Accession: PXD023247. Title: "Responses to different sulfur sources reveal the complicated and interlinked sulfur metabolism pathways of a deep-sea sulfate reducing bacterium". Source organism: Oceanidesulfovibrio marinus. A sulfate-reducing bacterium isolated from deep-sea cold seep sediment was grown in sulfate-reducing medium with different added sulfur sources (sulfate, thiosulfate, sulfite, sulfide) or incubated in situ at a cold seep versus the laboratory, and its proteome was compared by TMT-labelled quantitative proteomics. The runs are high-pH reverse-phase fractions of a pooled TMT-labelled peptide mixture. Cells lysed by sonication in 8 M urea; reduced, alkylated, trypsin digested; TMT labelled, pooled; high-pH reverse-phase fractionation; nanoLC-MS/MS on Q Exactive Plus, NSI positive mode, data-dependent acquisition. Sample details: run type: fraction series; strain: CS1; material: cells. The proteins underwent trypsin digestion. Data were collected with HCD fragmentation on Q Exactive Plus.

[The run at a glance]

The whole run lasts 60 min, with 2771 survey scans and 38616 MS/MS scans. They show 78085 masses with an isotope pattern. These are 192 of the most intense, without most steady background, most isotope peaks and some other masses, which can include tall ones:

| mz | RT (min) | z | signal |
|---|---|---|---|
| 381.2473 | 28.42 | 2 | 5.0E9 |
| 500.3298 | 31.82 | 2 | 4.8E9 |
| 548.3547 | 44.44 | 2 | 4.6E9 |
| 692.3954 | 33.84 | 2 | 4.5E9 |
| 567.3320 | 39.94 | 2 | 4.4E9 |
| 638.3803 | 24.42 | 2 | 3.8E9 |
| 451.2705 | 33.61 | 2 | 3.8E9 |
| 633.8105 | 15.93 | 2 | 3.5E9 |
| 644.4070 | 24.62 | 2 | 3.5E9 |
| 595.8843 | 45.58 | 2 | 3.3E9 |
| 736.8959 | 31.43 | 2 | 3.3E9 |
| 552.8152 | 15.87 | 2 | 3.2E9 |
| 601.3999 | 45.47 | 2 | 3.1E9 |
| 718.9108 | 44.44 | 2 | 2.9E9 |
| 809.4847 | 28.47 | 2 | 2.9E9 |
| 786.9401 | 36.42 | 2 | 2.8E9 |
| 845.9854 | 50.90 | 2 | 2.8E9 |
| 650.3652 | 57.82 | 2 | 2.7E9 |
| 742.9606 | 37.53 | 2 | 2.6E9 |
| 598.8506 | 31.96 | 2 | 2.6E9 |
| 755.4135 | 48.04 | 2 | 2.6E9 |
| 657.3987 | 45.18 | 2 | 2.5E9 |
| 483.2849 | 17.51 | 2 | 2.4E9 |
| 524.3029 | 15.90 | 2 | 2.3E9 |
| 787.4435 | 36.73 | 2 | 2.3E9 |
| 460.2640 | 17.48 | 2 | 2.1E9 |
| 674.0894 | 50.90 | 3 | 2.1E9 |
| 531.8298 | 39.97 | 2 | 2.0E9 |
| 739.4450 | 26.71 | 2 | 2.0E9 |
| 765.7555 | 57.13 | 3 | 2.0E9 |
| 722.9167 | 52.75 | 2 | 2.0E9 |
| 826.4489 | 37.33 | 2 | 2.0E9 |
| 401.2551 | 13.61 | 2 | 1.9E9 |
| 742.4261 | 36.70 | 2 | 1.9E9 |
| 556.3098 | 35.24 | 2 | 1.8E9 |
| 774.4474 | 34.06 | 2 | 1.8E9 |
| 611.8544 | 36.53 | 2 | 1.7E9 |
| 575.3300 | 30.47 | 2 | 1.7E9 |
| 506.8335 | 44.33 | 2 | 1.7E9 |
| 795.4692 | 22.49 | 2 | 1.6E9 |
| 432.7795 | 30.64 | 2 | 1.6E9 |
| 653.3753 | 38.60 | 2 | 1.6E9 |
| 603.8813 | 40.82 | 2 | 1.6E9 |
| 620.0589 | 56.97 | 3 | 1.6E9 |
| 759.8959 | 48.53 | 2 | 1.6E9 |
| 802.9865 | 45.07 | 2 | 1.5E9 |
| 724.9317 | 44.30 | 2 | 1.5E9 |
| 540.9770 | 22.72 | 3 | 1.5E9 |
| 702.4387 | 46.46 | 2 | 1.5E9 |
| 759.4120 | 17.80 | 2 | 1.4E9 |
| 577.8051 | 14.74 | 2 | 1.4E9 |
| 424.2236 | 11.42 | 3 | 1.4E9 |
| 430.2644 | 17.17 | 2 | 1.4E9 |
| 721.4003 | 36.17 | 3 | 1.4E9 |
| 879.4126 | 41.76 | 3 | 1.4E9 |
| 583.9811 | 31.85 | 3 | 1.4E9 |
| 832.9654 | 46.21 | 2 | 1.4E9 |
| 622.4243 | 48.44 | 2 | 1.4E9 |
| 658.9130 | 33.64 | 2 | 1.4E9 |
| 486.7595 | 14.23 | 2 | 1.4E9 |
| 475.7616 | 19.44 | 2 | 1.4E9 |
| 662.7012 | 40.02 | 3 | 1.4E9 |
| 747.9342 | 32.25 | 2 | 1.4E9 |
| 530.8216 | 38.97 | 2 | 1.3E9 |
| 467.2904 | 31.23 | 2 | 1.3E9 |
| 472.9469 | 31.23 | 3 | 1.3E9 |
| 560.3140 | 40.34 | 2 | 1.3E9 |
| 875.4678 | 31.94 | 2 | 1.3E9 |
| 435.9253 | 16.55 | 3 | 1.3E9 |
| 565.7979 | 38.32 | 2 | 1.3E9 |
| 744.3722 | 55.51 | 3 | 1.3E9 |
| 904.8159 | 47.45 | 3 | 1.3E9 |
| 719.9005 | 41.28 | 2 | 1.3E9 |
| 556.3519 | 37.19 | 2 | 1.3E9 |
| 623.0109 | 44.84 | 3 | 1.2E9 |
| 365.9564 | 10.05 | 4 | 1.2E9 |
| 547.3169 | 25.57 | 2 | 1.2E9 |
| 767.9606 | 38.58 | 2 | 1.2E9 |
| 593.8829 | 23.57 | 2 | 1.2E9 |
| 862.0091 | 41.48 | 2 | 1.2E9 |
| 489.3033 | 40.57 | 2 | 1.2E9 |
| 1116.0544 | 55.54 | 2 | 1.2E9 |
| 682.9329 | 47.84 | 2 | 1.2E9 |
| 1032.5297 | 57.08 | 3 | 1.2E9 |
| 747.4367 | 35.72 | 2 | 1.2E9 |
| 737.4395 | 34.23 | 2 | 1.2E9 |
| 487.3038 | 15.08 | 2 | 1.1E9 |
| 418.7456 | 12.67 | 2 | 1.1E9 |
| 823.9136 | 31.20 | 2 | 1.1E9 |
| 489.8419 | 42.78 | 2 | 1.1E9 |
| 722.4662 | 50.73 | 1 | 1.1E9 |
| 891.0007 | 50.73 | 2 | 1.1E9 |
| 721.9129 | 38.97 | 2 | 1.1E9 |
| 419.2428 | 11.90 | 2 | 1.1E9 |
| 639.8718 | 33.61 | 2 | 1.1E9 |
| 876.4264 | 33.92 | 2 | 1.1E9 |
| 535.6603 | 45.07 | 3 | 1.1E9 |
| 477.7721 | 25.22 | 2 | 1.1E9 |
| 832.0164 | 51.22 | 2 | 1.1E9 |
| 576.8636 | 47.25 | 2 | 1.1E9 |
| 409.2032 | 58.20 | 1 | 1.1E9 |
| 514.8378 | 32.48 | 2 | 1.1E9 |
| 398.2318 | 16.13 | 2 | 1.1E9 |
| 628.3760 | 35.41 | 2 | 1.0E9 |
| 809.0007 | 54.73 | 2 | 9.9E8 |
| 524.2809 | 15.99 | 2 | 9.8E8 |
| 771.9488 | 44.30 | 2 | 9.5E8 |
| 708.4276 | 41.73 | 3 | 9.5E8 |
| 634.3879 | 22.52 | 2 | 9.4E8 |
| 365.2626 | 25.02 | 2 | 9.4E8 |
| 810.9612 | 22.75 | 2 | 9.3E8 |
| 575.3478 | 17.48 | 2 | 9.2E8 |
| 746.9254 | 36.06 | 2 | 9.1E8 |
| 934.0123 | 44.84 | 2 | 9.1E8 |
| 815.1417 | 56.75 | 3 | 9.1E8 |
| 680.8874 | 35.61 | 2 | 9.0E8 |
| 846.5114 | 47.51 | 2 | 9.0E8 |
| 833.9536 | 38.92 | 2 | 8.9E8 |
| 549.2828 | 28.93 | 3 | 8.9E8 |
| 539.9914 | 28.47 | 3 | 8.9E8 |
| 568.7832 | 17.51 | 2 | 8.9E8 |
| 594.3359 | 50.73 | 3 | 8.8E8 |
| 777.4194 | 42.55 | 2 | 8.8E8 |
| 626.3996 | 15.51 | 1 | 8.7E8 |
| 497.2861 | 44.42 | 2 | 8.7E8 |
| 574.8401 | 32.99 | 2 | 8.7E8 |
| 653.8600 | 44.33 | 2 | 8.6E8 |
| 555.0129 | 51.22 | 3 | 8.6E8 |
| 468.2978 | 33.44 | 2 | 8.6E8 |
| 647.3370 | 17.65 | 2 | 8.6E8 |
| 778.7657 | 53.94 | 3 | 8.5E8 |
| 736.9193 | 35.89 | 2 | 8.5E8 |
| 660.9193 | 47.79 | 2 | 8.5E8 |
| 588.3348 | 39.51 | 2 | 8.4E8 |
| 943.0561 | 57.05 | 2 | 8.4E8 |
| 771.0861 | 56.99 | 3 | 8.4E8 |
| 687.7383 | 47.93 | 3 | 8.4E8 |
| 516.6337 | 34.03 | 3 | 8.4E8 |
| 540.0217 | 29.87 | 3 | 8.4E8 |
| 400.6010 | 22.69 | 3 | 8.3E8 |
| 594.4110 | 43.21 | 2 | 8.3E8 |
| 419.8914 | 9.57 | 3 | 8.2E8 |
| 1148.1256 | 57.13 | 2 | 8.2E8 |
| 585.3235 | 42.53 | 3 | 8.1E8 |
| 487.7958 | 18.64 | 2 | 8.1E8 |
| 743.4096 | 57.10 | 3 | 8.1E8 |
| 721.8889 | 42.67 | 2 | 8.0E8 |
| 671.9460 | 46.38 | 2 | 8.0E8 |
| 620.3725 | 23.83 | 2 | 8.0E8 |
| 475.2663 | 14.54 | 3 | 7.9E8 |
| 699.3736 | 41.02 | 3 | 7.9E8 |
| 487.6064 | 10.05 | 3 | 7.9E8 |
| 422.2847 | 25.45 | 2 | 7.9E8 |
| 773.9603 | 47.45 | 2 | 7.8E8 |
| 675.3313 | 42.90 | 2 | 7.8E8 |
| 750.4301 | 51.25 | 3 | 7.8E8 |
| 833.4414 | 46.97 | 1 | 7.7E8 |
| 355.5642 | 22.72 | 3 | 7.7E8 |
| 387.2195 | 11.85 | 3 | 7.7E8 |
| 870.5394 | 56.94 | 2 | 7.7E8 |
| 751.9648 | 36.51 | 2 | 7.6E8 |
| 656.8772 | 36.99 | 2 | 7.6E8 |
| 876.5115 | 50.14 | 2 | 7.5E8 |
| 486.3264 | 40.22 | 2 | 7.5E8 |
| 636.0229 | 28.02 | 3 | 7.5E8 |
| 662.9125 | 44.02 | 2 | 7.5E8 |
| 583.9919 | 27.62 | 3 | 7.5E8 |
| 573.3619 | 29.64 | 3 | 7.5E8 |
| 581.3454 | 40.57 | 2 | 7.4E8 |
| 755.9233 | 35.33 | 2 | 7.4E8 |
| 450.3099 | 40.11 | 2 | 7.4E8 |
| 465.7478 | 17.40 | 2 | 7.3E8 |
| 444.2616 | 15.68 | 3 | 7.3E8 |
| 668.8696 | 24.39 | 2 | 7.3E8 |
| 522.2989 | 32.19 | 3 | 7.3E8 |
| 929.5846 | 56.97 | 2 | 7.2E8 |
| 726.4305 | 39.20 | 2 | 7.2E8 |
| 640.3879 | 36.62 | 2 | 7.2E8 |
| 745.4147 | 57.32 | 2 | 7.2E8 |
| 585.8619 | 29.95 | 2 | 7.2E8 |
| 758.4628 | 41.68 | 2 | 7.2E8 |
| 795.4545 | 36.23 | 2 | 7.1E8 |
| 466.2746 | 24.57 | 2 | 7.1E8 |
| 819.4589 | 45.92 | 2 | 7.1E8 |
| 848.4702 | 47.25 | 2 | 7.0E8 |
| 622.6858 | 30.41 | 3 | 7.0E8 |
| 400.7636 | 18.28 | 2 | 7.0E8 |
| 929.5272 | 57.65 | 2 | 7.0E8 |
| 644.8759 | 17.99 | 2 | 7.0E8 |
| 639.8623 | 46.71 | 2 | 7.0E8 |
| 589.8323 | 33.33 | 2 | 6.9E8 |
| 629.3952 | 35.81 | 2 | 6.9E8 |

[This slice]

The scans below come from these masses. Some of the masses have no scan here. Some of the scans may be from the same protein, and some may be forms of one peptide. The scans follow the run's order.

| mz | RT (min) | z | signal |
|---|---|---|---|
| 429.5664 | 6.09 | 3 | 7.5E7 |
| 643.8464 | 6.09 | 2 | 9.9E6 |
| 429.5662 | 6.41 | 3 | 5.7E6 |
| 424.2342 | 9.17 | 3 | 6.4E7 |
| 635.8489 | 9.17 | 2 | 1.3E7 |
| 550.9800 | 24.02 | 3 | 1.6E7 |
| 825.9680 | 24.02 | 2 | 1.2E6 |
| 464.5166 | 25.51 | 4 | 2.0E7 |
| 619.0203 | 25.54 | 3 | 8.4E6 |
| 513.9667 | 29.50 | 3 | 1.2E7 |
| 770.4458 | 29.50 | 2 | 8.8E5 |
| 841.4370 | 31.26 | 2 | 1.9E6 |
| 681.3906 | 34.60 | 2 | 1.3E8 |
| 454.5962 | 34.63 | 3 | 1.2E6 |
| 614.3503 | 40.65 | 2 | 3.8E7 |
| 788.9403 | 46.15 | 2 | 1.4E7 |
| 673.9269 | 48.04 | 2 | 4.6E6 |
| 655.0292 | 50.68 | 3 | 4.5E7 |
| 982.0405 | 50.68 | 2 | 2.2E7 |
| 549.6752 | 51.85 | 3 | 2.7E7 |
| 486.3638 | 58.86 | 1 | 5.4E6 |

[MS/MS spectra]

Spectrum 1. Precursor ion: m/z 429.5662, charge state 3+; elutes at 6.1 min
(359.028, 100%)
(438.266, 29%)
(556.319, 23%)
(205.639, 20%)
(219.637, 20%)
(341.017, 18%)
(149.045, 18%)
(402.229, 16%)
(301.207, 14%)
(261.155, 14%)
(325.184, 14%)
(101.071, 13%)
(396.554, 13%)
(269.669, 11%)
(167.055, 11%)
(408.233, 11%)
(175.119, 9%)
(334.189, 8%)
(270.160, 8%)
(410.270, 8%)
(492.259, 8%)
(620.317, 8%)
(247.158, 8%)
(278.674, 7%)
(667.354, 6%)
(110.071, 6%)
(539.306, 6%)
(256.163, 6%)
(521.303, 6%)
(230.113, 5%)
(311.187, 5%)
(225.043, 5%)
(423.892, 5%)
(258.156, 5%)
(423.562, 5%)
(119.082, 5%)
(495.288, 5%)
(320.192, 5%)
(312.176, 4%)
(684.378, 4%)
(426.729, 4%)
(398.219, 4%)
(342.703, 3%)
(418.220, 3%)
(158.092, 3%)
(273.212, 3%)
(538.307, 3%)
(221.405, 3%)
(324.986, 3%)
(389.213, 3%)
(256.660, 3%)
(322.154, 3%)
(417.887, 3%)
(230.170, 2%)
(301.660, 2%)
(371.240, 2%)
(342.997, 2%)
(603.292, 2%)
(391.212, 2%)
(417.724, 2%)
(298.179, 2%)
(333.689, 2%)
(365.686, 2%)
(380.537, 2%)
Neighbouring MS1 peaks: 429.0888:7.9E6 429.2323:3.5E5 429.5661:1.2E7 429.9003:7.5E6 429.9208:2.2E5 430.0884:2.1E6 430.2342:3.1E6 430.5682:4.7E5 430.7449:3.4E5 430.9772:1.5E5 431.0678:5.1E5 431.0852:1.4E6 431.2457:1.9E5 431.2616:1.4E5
Putative peptide: [TMT6plex]-AHTQQGLM[Oxidation]R
Chance of being right: 0.99
Matched peaks:
438.27: b(2)+
556.32: y(5)-CH4SO+
219.64: b(2)++
301.21: b(1)+
261.16: b(3)-H2O++
325.18: b(4)-H2O++
101.07: immonium Q
408.23: precursor-CH4SO+++
175.12: y(1)+
334.19: b(4)++
270.16: b(3)++
410.27: a(2)+
492.26: y(4)+
620.32: y(5)+
110.07: immonium H
521.30: b(3)-H2O+
423.89: precursor-NH3+++
258.16: y(2)-CH4SO+
423.56: precursor-H2O+++
684.38: y(6)-CH4SO+
426.73: b(6)++
398.22: b(5)++
158.09: y(1)-NH3+
273.21: a(1)+
389.21: b(5)-H2O++
322.15: y(2)+
230.17: whole tag
371.24: y(3)-CH4SO+
603.29: y(5)-NH3+
417.72: b(6)-H2O++

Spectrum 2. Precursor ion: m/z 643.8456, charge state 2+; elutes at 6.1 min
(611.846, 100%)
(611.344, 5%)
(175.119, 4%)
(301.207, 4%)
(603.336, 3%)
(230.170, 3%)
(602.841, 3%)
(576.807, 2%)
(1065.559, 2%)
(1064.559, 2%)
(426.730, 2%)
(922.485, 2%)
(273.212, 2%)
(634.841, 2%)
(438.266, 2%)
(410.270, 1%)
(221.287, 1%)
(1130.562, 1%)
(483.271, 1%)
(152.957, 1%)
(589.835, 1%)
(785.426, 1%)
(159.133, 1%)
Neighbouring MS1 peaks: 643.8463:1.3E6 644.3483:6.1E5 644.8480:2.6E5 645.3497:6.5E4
The same neutral mass as scan 1, in a different charge state and at about the same time. Shared peaks include scan 1's b(1)+, b(2)+, b(6)++ and y(1)+.
Putative peptide: [TMT6plex]-AHTQQGLM[Oxidation]R
Chance of being right: 0.90
Matched peaks:
611.85: precursor-CH4SO++
175.12: y(1)+
301.21: b(1)+
230.17: whole tag
426.73: b(6)++
922.49: y(8)-CH4SO+
273.21: a(1)+
634.84: precursor-H2O++
438.27: b(2)+
410.27: a(2)+
483.27: b(7)++
785.43: y(7)-CH4SO+

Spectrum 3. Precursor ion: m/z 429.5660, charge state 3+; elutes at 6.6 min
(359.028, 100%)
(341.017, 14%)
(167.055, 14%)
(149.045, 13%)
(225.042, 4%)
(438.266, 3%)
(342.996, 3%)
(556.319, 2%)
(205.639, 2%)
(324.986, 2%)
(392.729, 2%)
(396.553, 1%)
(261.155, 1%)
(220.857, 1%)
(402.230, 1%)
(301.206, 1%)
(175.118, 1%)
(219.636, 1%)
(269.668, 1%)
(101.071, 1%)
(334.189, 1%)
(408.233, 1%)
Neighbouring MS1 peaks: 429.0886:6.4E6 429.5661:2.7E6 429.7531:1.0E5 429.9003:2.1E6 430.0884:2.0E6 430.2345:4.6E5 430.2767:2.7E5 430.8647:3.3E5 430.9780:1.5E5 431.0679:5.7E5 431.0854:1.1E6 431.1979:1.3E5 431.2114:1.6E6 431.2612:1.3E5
The same neutral mass as scan 2, in a different charge state. Shared peaks include scan 2's b(1)+, b(2)+ and y(1)+.
Putative peptide: [TMT6plex]-AHTQQGLM[Oxidation]R
Chance of being right: 0.90
Matched peaks:
438.27: b(2)+
556.32: y(5)-CH4SO+
261.16: b(3)-H2O++
301.21: b(1)+
175.12: y(1)+
219.64: b(2)++
101.07: immonium Q
334.19: b(4)++
408.23: precursor-CH4SO+++

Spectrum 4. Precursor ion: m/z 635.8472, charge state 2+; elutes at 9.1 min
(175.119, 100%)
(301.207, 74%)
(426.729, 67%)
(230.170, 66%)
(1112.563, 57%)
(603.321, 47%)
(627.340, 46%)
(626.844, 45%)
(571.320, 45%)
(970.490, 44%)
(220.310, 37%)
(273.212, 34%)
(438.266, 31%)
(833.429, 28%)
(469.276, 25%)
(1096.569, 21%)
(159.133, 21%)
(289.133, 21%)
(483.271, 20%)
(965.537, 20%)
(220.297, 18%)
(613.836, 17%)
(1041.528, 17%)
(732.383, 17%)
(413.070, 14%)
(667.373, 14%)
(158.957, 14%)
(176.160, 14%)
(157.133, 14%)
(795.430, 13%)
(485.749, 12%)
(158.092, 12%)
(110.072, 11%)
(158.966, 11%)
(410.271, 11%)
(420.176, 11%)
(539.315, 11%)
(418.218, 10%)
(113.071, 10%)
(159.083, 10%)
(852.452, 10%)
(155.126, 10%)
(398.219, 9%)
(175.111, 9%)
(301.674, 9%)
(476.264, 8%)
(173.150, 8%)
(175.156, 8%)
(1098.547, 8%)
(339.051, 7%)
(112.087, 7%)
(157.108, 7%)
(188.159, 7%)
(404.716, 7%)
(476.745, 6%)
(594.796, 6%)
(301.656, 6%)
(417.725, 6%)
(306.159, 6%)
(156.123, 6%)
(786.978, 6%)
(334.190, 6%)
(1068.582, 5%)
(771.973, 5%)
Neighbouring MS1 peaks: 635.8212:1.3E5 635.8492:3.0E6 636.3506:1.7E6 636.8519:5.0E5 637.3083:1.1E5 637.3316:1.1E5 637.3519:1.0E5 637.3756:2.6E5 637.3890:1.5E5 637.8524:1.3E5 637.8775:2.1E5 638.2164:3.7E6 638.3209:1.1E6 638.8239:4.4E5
Against scan 3, this peptide measures about 16.00 Da lighter. Recurring here: that scan's b(1)+, b(2)+, b(4)++ and y(1)+.
Putative peptide: [TMT6plex]-AHTQQGLMR
Chance of being right: 0.99
Matched peaks:
175.12: y(1)+
301.21: b(1)+
426.73: b(6)++
230.17: whole tag
627.34: precursor-NH3++
626.84: precursor-H2O++
970.49: y(8)+
273.21: a(1)+
438.27: b(2)+
833.43: y(7)+
1096.57: b(8)+
289.13: y(2)-NH3+
483.27: b(7)++
965.54: b(7)+
732.38: y(6)+
667.37: b(4)+
795.43: b(5)+
485.75: y(8)++
158.09: y(1)-NH3+
110.07: immonium H
410.27: a(2)+
539.32: b(3)+
418.22: b(6)-NH3++
852.45: b(6)+
398.22: b(5)++
476.26: y(4)+
112.09: immonium R-NH3
157.11: y(1)-H2O+
476.75: y(8)-H2O++
417.73: b(6)-H2O++
306.16: y(2)+
334.19: b(4)++
1068.58: a(8)+

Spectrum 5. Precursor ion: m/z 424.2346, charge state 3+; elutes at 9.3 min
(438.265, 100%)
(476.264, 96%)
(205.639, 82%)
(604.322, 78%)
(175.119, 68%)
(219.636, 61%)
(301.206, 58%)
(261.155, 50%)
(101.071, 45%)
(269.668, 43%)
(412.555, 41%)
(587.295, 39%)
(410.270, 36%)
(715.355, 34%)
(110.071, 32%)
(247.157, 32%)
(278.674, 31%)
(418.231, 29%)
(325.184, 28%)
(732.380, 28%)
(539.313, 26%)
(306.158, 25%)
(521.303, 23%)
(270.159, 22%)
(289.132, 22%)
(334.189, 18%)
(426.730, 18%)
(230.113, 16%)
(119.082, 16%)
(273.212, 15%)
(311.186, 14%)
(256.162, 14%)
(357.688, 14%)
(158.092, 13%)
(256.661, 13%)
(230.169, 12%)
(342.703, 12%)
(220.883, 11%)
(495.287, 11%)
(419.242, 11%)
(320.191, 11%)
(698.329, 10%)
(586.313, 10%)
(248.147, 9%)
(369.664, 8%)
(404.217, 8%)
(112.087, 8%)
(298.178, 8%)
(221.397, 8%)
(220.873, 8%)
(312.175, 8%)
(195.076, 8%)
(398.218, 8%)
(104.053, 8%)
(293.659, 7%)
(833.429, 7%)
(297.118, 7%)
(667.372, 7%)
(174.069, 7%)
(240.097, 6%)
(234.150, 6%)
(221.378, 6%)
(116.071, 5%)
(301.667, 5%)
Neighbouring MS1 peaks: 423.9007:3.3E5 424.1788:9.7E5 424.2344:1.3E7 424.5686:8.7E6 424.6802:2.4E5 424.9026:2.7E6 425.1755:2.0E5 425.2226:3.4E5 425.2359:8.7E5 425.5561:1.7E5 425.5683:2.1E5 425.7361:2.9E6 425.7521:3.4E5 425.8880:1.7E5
Same neutral mass as scan 4, at another charge and at about the same time. Recurring here: that scan's b(4)++, b(5)++, b(6)++, y(1)+, y(2)+, y(4)+, y(6)+ and y(7)+.
Putative peptide: [TMT6plex]-AHTQQGLMR
Chance of being right: 0.99
Matched peaks:
438.27: b(2)+
476.26: y(4)+
604.32: y(5)+
175.12: y(1)+
219.64: b(2)++
301.21: b(1)+
261.16: b(3)-H2O++
101.07: immonium Q
587.30: y(5)-NH3+
410.27: a(2)+
715.36: y(6)-NH3+
110.07: immonium H
418.23: precursor-H2O+++
325.18: b(4)-H2O++
732.38: y(6)+
539.31: b(3)+
306.16: y(2)+
521.30: b(3)-H2O+
270.16: b(3)++
289.13: y(2)-NH3+
334.19: b(4)++
426.73: b(6)++
230.11: internal TQ
273.21: a(1)+
158.09: y(1)-NH3+
230.17: whole tag
419.24: y(3)+
112.09: immonium R-NH3
398.22: b(5)++
104.05: immonium M
833.43: y(7)+
667.37: b(4)+

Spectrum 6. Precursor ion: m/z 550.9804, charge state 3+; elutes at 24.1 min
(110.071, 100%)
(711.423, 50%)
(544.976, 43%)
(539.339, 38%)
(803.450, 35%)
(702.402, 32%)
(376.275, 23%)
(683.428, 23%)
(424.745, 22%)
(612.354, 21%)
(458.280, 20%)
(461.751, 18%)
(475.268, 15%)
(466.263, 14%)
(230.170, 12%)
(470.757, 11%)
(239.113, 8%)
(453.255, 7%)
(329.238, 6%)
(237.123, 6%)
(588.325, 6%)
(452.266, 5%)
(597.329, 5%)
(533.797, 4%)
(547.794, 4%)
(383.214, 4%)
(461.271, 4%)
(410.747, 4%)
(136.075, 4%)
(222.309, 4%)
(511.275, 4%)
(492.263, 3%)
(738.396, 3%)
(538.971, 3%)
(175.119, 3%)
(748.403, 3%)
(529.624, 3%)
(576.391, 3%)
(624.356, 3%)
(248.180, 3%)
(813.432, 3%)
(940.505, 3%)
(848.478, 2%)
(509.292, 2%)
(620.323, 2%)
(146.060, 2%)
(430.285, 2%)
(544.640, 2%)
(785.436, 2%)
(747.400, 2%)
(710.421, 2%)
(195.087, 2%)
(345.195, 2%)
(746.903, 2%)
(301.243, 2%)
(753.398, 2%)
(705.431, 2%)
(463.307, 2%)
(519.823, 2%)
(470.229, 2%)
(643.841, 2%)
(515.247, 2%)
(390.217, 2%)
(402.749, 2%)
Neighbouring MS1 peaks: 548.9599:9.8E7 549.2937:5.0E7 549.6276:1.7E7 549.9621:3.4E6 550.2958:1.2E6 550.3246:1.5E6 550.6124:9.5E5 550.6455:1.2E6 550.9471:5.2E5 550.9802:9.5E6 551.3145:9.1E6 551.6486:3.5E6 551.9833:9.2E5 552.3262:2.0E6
Putative peptide: [TMT6plex]-VEPGVHTYYK[TMT6plex]
Chance of being right: 0.99
Matched peaks:
110.07: immonium H
711.42: b(5)+
544.98: precursor-H2O+++
539.34: y(2)+
803.45: y(4)+
702.40: y(3)+
376.28: y(1)+
683.43: a(5)+
424.75: b(6)++
612.35: b(4)+
458.28: b(2)+
461.75: y(5)-H2O++
475.27: b(7)++
466.26: b(7)-H2O++
230.17: whole tag
470.76: y(5)++
239.11: internal HT
329.24: b(1)+
588.33: y(8)-H2O++
597.33: y(8)++
547.79: b(8)-H2O++
136.08: immonium Y
940.51: y(5)+
848.48: b(6)+
430.29: a(2)+
785.44: y(4)-H2O+
301.24: a(1)+

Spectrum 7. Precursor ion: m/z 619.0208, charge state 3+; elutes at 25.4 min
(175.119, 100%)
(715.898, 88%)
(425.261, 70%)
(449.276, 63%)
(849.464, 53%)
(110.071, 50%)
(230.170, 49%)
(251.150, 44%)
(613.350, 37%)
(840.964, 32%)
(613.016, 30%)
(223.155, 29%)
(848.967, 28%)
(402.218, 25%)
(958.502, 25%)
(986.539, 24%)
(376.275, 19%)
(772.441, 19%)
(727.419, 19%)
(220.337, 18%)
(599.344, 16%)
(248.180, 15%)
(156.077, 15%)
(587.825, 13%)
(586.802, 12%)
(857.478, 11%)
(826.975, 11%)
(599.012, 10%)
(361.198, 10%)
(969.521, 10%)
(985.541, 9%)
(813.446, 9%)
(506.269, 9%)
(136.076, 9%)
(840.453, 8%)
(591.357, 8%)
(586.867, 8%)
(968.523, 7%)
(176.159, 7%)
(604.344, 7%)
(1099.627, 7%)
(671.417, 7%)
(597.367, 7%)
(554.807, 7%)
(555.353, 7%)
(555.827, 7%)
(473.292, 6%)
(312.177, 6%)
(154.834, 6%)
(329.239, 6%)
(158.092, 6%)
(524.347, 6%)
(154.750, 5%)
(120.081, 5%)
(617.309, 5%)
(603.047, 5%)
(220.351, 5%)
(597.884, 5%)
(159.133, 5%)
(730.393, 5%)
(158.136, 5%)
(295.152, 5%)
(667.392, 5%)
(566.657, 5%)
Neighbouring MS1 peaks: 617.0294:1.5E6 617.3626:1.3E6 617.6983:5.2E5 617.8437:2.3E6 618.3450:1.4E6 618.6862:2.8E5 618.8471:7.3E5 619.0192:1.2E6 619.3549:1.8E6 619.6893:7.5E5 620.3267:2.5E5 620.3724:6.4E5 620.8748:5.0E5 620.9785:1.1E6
Putative peptide: [TMT6plex]-GDGGTLLDK[TMT6plex]DLHR
Chance of being right: 0.99
Matched peaks:
175.12: y(1)+
715.90: b(10)++
425.26: y(3)+
449.28: y(5)++
110.07: immonium H
230.17: whole tag
251.15: internal LH
613.35: precursor-H2O+++ M+1
840.96: b(12)++
613.02: precursor-H2O+++
223.16: internal LH-CO
402.22: b(2)+
958.50: b(8)+
772.44: b(11)++
727.42: y(11)++
473.29: internal DK[TMT6plex]
312.18: y(2)+
158.09: y(1)-NH3+
617.31: b(5)+
730.39: b(6)+
295.15: y(2)-NH3+

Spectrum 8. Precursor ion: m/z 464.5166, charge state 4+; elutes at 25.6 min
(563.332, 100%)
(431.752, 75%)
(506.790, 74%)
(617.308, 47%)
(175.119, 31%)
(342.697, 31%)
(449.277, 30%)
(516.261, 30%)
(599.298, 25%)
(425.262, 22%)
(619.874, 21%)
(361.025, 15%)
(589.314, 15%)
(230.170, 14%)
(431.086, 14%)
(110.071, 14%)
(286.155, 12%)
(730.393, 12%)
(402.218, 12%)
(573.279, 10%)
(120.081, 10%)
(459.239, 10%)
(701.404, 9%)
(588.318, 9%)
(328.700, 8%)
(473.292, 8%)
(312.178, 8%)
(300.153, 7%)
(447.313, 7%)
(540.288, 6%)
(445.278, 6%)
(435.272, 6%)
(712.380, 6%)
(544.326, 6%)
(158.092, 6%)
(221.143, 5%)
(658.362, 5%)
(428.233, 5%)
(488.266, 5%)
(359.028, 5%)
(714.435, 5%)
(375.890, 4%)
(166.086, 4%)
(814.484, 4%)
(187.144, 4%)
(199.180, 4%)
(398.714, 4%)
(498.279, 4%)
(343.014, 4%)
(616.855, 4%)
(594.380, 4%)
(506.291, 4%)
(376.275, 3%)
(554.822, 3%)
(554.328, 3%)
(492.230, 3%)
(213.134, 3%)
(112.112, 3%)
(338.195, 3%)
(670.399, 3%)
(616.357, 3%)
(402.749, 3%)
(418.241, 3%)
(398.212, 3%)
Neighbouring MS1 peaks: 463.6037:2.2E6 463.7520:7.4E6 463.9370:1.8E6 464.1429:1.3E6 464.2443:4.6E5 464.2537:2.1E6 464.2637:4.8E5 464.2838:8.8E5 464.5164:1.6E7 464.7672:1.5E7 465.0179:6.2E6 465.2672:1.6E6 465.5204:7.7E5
Same neutral mass as scan 7, in a different charge state and at about the same time. Shared peaks include scan 7's b(2)+, b(5)+, b(6)+, y(1)+, y(2)+, y(3)+ and y(5)++.
Putative peptide: [TMT6plex]-GDGGTLLDK[TMT6plex]DLHR
Chance of being right: 0.99
Matched peaks:
563.33: y(7)++
506.79: y(6)++
617.31: b(5)+
175.12: y(1)+
449.28: y(5)++
516.26: b(4)+
599.30: b(5)-H2O+
425.26: y(3)+
619.87: y(8)++
589.31: a(5)+
230.17: whole tag
110.07: immonium H
730.39: b(6)+
402.22: b(2)+
459.24: b(3)+
701.40: internal LDK[TMT6plex]D
588.32: internal DK[TMT6plex]D
473.29: internal DK[TMT6plex]
312.18: y(2)+
540.29: y(4)+
712.38: b(6)-H2O+
158.09: y(1)-NH3+
488.27: a(4)+
375.89: y(7)+++
498.28: y(6)-NH3++
554.82: y(7)-NH3++
554.33: y(7)-H2O++
213.13: y(3)++
338.20: y(6)+++
670.40: y(9)++

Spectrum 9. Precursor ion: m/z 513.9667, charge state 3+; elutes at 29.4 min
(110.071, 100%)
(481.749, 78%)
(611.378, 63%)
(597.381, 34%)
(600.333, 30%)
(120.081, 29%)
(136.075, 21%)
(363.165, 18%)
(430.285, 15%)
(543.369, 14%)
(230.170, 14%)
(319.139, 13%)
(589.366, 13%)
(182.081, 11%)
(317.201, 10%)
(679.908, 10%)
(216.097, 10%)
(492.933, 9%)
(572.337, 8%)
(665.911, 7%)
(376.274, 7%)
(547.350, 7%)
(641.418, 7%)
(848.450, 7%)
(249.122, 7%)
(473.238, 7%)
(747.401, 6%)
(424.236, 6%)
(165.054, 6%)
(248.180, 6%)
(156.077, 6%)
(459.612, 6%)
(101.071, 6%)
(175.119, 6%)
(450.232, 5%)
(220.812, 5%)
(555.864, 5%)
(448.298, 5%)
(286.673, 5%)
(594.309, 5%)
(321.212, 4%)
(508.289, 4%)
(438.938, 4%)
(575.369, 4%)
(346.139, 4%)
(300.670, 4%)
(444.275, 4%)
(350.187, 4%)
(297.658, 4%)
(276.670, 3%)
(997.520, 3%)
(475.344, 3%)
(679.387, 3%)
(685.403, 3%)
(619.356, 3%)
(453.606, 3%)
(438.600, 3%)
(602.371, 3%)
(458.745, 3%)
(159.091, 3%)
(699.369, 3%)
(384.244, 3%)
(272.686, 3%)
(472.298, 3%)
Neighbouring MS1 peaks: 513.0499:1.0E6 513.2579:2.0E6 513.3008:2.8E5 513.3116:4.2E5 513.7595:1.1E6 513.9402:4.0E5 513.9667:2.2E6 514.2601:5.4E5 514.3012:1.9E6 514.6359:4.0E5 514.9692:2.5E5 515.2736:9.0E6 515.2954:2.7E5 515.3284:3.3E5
Putative peptide: [TMT6plex]-SLIPVRPTQHY
Chance of being right: 0.99
Matched peaks:
110.07: immonium H
611.38: b(9)++
136.08: immonium Y
430.29: b(2)+
543.37: b(3)+
230.17: whole tag
319.14: y(2)+
182.08: y(1)+
317.20: b(1)+
679.91: b(10)++
547.35: b(8)++
101.07: immonium Q
448.30: b(6)++
508.29: precursor-NH3+++
997.52: y(8)+
679.39: internal PVRPTQ
602.37: b(9)-H2O++

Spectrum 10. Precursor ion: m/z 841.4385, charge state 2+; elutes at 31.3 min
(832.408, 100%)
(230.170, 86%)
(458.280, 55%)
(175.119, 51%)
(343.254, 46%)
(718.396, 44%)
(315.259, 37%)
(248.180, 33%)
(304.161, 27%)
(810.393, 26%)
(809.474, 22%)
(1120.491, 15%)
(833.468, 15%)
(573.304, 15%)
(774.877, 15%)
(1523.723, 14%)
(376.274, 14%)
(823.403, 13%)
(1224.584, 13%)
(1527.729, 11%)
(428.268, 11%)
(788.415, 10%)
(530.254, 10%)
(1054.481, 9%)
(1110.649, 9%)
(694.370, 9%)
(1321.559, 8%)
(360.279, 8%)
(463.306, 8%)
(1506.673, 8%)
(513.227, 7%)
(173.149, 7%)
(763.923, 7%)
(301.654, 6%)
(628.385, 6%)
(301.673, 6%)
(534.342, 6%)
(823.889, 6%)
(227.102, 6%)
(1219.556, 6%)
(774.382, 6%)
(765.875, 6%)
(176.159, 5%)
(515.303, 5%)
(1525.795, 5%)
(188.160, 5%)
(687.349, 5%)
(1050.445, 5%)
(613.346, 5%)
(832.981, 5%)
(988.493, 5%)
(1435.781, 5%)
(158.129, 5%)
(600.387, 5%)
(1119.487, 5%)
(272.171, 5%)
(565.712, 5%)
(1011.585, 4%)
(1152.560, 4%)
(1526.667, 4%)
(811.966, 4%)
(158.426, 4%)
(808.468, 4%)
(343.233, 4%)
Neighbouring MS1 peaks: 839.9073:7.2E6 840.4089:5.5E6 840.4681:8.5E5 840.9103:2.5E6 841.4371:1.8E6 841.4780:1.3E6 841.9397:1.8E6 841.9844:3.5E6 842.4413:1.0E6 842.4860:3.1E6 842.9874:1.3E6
Putative peptide: [TMT6plex]-LDGLC[Carbamidomethyl]AEC[Carbamidomethyl]ASK[TMT6plex]
Chance of being right: 0.99
Matched peaks:
230.17: whole tag
458.28: b(2)+
343.25: b(1)+
315.26: a(1)+
376.27: y(1)+
1224.58: y(9)+
788.42: b(5)+
1054.48: y(7)+
694.37: y(4)+
463.31: y(2)+
628.39: b(4)+
534.34: y(3)+
1219.56: b(9)+
515.30: b(3)+
988.49: b(7)+
600.39: a(4)+

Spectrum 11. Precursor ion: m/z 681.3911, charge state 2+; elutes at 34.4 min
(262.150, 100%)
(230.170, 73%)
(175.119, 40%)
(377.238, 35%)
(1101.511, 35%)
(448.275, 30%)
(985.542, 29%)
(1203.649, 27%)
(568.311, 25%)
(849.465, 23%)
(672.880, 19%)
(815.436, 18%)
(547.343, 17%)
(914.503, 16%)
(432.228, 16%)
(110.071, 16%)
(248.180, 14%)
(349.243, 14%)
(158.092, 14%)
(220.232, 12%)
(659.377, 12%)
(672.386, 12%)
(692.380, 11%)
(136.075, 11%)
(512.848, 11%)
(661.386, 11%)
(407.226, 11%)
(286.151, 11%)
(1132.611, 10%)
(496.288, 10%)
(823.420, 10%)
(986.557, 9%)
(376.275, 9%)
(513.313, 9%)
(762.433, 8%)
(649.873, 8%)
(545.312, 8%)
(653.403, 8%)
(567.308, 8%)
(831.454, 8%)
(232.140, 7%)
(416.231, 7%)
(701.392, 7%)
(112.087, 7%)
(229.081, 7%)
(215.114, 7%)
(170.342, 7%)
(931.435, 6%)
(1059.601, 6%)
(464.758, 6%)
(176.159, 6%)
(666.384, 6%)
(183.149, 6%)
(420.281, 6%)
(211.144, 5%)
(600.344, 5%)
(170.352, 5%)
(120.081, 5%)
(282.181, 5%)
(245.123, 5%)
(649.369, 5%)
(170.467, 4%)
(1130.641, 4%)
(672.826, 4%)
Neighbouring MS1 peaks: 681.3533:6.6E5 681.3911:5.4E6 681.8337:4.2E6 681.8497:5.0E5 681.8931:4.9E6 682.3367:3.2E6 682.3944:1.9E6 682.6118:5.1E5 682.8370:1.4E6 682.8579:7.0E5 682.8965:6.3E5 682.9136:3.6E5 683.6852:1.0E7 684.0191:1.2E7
Putative peptide: [TMT6plex]-FAVNTSPLAGR
Chance of being right: 0.99
Matched peaks:
230.17: whole tag
175.12: y(1)+
377.24: b(1)+
448.28: b(2)+
985.54: y(10)+
849.47: b(6)+
672.88: precursor-NH3++
815.44: y(8)+
547.34: b(3)+
914.50: y(9)+
349.24: a(1)+
158.09: y(1)-NH3+
672.39: precursor-H2O++
661.39: b(4)+
286.15: y(3)-NH3+
496.29: y(5)-NH3+
513.31: y(5)+
762.43: b(5)+
831.45: b(6)-H2O+
232.14: y(2)+
701.39: y(7)+
112.09: immonium R-NH3
215.11: y(2)-NH3+
1059.60: b(8)+
183.15: internal PL-CO
420.28: a(2)+
211.14: internal PL
600.34: y(6)+
120.08: immonium F
282.18: internal PLA
1130.64: b(9)+

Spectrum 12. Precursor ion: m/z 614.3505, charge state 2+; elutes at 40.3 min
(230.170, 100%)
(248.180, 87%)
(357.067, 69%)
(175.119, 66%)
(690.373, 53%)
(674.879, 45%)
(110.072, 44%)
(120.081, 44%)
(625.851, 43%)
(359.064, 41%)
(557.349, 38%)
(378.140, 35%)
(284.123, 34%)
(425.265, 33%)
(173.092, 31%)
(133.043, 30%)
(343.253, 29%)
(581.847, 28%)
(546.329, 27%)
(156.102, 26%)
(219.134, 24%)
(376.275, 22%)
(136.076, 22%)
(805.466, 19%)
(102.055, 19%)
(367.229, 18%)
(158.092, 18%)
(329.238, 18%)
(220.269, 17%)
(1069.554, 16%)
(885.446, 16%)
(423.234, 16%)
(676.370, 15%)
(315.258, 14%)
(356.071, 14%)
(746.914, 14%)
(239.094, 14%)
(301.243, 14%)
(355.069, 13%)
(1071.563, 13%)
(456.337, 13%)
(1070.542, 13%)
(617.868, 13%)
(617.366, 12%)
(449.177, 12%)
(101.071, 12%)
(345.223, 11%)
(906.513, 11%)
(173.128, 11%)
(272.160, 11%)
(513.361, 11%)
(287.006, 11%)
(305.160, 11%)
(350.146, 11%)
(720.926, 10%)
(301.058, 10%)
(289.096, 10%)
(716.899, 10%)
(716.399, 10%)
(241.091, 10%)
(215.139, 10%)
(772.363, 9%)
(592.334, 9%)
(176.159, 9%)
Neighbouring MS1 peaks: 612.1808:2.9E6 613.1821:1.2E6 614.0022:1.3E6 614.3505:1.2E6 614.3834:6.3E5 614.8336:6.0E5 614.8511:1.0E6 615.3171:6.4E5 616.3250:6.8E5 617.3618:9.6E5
Putative peptide: [TMT6plex]-LLGYETFR
Chance of being right: 0.99
Matched peaks:
230.17: whole tag
175.12: y(1)+
120.08: immonium F
343.25: b(1)+
136.08: immonium Y
805.47: b(5)+
102.06: immonium E
158.09: y(1)-NH3+
885.45: y(7)+
423.23: y(3)+
315.26: a(1)+
456.34: b(2)+
906.51: b(6)+
513.36: b(3)+
305.16: y(2)-NH3+
772.36: y(6)+

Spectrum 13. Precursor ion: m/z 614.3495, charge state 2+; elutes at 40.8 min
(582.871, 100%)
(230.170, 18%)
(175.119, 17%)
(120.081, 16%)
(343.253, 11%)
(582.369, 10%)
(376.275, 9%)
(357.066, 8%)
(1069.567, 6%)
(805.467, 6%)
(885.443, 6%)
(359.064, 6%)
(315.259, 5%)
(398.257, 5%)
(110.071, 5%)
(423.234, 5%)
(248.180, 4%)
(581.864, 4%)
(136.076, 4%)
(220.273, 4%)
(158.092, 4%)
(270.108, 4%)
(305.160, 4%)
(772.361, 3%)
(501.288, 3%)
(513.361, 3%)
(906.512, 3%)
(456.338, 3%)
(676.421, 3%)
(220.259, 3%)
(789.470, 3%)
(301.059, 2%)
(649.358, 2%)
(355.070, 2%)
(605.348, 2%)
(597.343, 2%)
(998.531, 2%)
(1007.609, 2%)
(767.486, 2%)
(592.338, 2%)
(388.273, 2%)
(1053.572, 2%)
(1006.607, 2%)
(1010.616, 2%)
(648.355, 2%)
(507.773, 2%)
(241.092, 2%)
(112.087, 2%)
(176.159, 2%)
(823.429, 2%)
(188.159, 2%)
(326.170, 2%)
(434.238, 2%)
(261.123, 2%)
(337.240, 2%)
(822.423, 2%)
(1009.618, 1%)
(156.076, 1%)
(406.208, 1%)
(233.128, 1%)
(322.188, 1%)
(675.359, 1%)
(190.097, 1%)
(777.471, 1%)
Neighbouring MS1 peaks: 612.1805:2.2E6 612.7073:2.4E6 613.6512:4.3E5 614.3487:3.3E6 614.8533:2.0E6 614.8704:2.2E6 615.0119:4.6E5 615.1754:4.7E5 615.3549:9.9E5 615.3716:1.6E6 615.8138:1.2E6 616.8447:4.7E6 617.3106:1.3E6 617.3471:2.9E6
Same precursor as scan 12. Recurring here: scan 12's b(2)+, b(3)+, b(5)+, b(6)+, y(1)+, y(3)+, y(6)+ and y(7)+.
Putative peptide: [TMT6plex]-LLGYETFR
Chance of being right: 0.99
Matched peaks:
230.17: whole tag
175.12: y(1)+
120.08: immonium F
343.25: b(1)+
805.47: b(5)+
885.44: y(7)+
315.26: a(1)+
423.23: y(3)+
136.08: immonium Y
158.09: y(1)-NH3+
305.16: y(2)-NH3+
772.36: y(6)+
513.36: b(3)+
906.51: b(6)+
456.34: b(2)+
676.42: b(4)+
605.35: precursor-H2O++
1053.57: b(7)+
112.09: immonium R-NH3
406.21: y(3)-NH3+
322.19: y(2)+
777.47: a(5)+

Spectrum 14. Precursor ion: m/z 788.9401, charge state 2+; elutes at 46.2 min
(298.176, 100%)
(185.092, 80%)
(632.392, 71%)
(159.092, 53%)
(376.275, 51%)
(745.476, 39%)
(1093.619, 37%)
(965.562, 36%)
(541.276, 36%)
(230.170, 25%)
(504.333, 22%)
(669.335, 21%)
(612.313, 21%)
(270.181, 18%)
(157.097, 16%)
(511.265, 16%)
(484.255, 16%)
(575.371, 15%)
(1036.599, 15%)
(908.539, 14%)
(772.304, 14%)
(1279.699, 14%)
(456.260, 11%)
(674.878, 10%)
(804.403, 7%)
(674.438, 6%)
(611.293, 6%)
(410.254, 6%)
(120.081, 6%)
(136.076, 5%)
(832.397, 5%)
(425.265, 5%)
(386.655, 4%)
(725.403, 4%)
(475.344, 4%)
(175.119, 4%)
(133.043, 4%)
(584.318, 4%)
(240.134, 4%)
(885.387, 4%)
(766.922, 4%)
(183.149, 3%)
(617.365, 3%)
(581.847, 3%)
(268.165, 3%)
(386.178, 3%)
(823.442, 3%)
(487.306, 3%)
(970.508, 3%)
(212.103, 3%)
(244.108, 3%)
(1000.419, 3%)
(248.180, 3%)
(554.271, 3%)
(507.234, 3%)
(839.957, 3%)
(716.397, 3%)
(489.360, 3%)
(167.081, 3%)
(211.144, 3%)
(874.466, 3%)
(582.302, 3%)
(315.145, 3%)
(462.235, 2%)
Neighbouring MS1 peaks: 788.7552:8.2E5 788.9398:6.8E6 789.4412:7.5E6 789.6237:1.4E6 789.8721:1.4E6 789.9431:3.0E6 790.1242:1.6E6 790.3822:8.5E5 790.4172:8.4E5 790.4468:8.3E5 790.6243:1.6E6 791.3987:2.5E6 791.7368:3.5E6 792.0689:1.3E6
Putative peptide: unassigned

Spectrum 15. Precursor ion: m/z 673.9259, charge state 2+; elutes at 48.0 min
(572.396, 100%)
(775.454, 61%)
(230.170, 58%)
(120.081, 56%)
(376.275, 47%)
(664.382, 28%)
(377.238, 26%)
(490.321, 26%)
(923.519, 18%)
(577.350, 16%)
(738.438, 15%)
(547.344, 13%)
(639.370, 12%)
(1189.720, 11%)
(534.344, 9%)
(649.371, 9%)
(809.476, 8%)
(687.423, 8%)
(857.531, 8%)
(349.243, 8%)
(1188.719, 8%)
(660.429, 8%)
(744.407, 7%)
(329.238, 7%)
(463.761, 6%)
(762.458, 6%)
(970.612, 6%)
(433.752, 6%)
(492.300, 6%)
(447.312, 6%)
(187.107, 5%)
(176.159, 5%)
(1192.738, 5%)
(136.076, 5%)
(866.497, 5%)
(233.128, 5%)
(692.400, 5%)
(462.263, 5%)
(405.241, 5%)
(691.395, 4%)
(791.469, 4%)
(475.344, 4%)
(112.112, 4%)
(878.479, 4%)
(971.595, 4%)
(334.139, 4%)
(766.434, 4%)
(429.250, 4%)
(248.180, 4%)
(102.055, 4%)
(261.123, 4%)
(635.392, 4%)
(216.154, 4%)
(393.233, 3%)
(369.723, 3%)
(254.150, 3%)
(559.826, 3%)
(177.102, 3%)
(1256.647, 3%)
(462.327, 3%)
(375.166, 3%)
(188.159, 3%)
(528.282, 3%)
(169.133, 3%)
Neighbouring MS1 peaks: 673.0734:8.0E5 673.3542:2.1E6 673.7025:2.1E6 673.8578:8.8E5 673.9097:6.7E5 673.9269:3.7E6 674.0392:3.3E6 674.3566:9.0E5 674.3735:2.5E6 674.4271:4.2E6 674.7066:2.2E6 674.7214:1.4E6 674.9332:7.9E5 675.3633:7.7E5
Putative peptide: [TMT6plex]-FLGIDPVK[TMT6plex]
Chance of being right: 0.99
Matched peaks:
572.40: y(3)+
775.45: b(5)+
230.17: whole tag
120.08: immonium F
376.28: y(1)+
377.24: b(1)+
490.32: b(2)+
547.34: b(3)+
687.42: y(4)+
857.53: y(6)+
349.24: a(1)+
660.43: b(4)+
970.61: y(7)+
475.34: y(2)+
462.33: a(2)+

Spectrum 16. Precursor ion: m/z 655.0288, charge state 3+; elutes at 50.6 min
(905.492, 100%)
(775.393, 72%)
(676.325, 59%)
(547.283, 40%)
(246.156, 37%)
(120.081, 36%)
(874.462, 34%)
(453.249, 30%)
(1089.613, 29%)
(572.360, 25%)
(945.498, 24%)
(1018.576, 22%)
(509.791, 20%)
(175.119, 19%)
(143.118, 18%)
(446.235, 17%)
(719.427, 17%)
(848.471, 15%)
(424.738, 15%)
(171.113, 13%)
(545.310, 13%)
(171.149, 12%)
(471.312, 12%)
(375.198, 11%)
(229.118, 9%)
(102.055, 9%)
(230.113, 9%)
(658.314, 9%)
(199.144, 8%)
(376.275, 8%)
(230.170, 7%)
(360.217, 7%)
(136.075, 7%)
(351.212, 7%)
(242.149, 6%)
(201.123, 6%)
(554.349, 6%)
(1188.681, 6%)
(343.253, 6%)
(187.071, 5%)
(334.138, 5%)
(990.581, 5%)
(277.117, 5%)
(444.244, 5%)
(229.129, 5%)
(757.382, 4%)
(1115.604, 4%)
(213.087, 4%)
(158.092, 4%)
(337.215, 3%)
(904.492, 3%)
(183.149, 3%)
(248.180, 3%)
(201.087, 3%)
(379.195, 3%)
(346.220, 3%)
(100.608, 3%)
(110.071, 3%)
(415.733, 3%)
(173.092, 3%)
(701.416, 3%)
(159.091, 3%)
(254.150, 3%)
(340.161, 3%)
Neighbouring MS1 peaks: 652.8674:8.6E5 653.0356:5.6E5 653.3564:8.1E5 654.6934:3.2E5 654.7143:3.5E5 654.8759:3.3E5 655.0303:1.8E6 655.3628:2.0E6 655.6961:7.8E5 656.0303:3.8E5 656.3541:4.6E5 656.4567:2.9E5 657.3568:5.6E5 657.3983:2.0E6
Putative peptide: [TMT6plex]-LQTFEGLAVVETAEAR
Chance of being right: 0.99
Matched peaks:
905.49: b(6)+
775.39: y(7)+
676.33: y(6)+
547.28: y(5)+
246.16: y(2)+
120.08: immonium F
874.46: y(8)+
1089.61: b(8)+
572.36: b(3)+
945.50: y(9)+
1018.58: b(7)+
175.12: y(1)+
143.12: internal GL-CO
446.24: y(4)+
719.43: b(4)+
848.47: b(5)+
171.11: internal GL
171.15: internal VV-CO
471.31: b(2)+
375.20: y(3)+
229.12: internal VE
102.06: immonium E
230.11: internal QT
658.31: y(6)-H2O+
199.14: internal VV
230.17: whole tag
242.15: internal GLA
201.12: internal VE-CO
554.35: b(3)-H2O+
1188.68: b(9)+
343.25: b(1)+
187.07: internal EG
334.14: internal FEG
990.58: a(7)+
277.12: internal FE
229.13: y(2)-NH3+
757.38: y(7)-H2O+
1115.60: y(11)+
158.09: y(1)-NH3+
201.09: internal AE
379.20: y(7)-H2O++
173.09: internal TA
701.42: b(4)-H2O+

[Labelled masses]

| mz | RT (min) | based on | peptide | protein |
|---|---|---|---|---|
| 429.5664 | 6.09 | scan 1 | [TMT6plex]-AHTQQGLM[Oxidation]R | typA |
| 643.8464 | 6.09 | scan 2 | [TMT6plex]-AHTQQGLM[Oxidation]R | typA |
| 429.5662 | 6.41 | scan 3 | [TMT6plex]-AHTQQGLM[Oxidation]R | typA |
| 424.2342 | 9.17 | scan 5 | [TMT6plex]-AHTQQGLMR | typA |
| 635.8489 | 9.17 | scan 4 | [TMT6plex]-AHTQQGLMR | typA |
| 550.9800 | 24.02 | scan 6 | [TMT6plex]-VEPGVHTYYK[TMT6plex] | succinate dehydrogenase (A0A6P1ZEP4) |
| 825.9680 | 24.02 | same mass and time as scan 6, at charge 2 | [TMT6plex]-VEPGVHTYYK[TMT6plex] | succinate dehydrogenase (A0A6P1ZEP4) |
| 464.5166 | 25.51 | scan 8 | [TMT6plex]-GDGGTLLDK[TMT6plex]DLHR | succinate dehydrogenase (A0A6P1ZEP4) |
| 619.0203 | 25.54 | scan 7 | [TMT6plex]-GDGGTLLDK[TMT6plex]DLHR | succinate dehydrogenase (A0A6P1ZEP4) |
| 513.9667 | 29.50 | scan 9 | [TMT6plex]-SLIPVRPTQHY | succinate dehydrogenase (A0A6P1ZEP4) |
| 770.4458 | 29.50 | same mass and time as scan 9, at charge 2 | [TMT6plex]-SLIPVRPTQHY | succinate dehydrogenase (A0A6P1ZEP4) |
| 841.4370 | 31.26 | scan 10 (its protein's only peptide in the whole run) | [TMT6plex]-LDGLC[Carbamidomethyl]AEC[Carbamidomethyl]ASK[TMT6plex] | Transcriptional repressor (A0A6P1ZGG3) (rests on one peptide) |
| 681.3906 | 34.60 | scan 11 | [TMT6plex]-FAVNTSPLAGR | typA |
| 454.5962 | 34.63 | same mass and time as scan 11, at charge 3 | [TMT6plex]-FAVNTSPLAGR | typA |
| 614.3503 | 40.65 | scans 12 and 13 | [TMT6plex]-LLGYETFR | typA |
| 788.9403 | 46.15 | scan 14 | unlabelled | - |
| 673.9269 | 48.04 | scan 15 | [TMT6plex]-FLGIDPVK[TMT6plex] | succinate dehydrogenase (A0A6P1ZEP4) |
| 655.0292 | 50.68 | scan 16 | [TMT6plex]-LQTFEGLAVVETAEAR | typA |
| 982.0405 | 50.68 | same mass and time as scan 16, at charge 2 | [TMT6plex]-LQTFEGLAVVETAEAR | typA |
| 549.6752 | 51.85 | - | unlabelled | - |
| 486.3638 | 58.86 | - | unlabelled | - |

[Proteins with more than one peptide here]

- Scans 1, 2, 3, 4, 5, 11, 12, 13 and 16: 4 peptides of Large ribosomal subunit assembly factor BipA (typA, A0A6P1ZH34). These scans cover residues 231-239, 254-269, 311-321 and 469-476 of its 609 residues.
- Scans 6, 7, 8, 9 and 15: 4 peptides of succinate dehydrogenase (DQK91_19490, A0A6P1ZEP4). These scans cover residues 110-119, 274-286 and 352-370 of its 612 residues.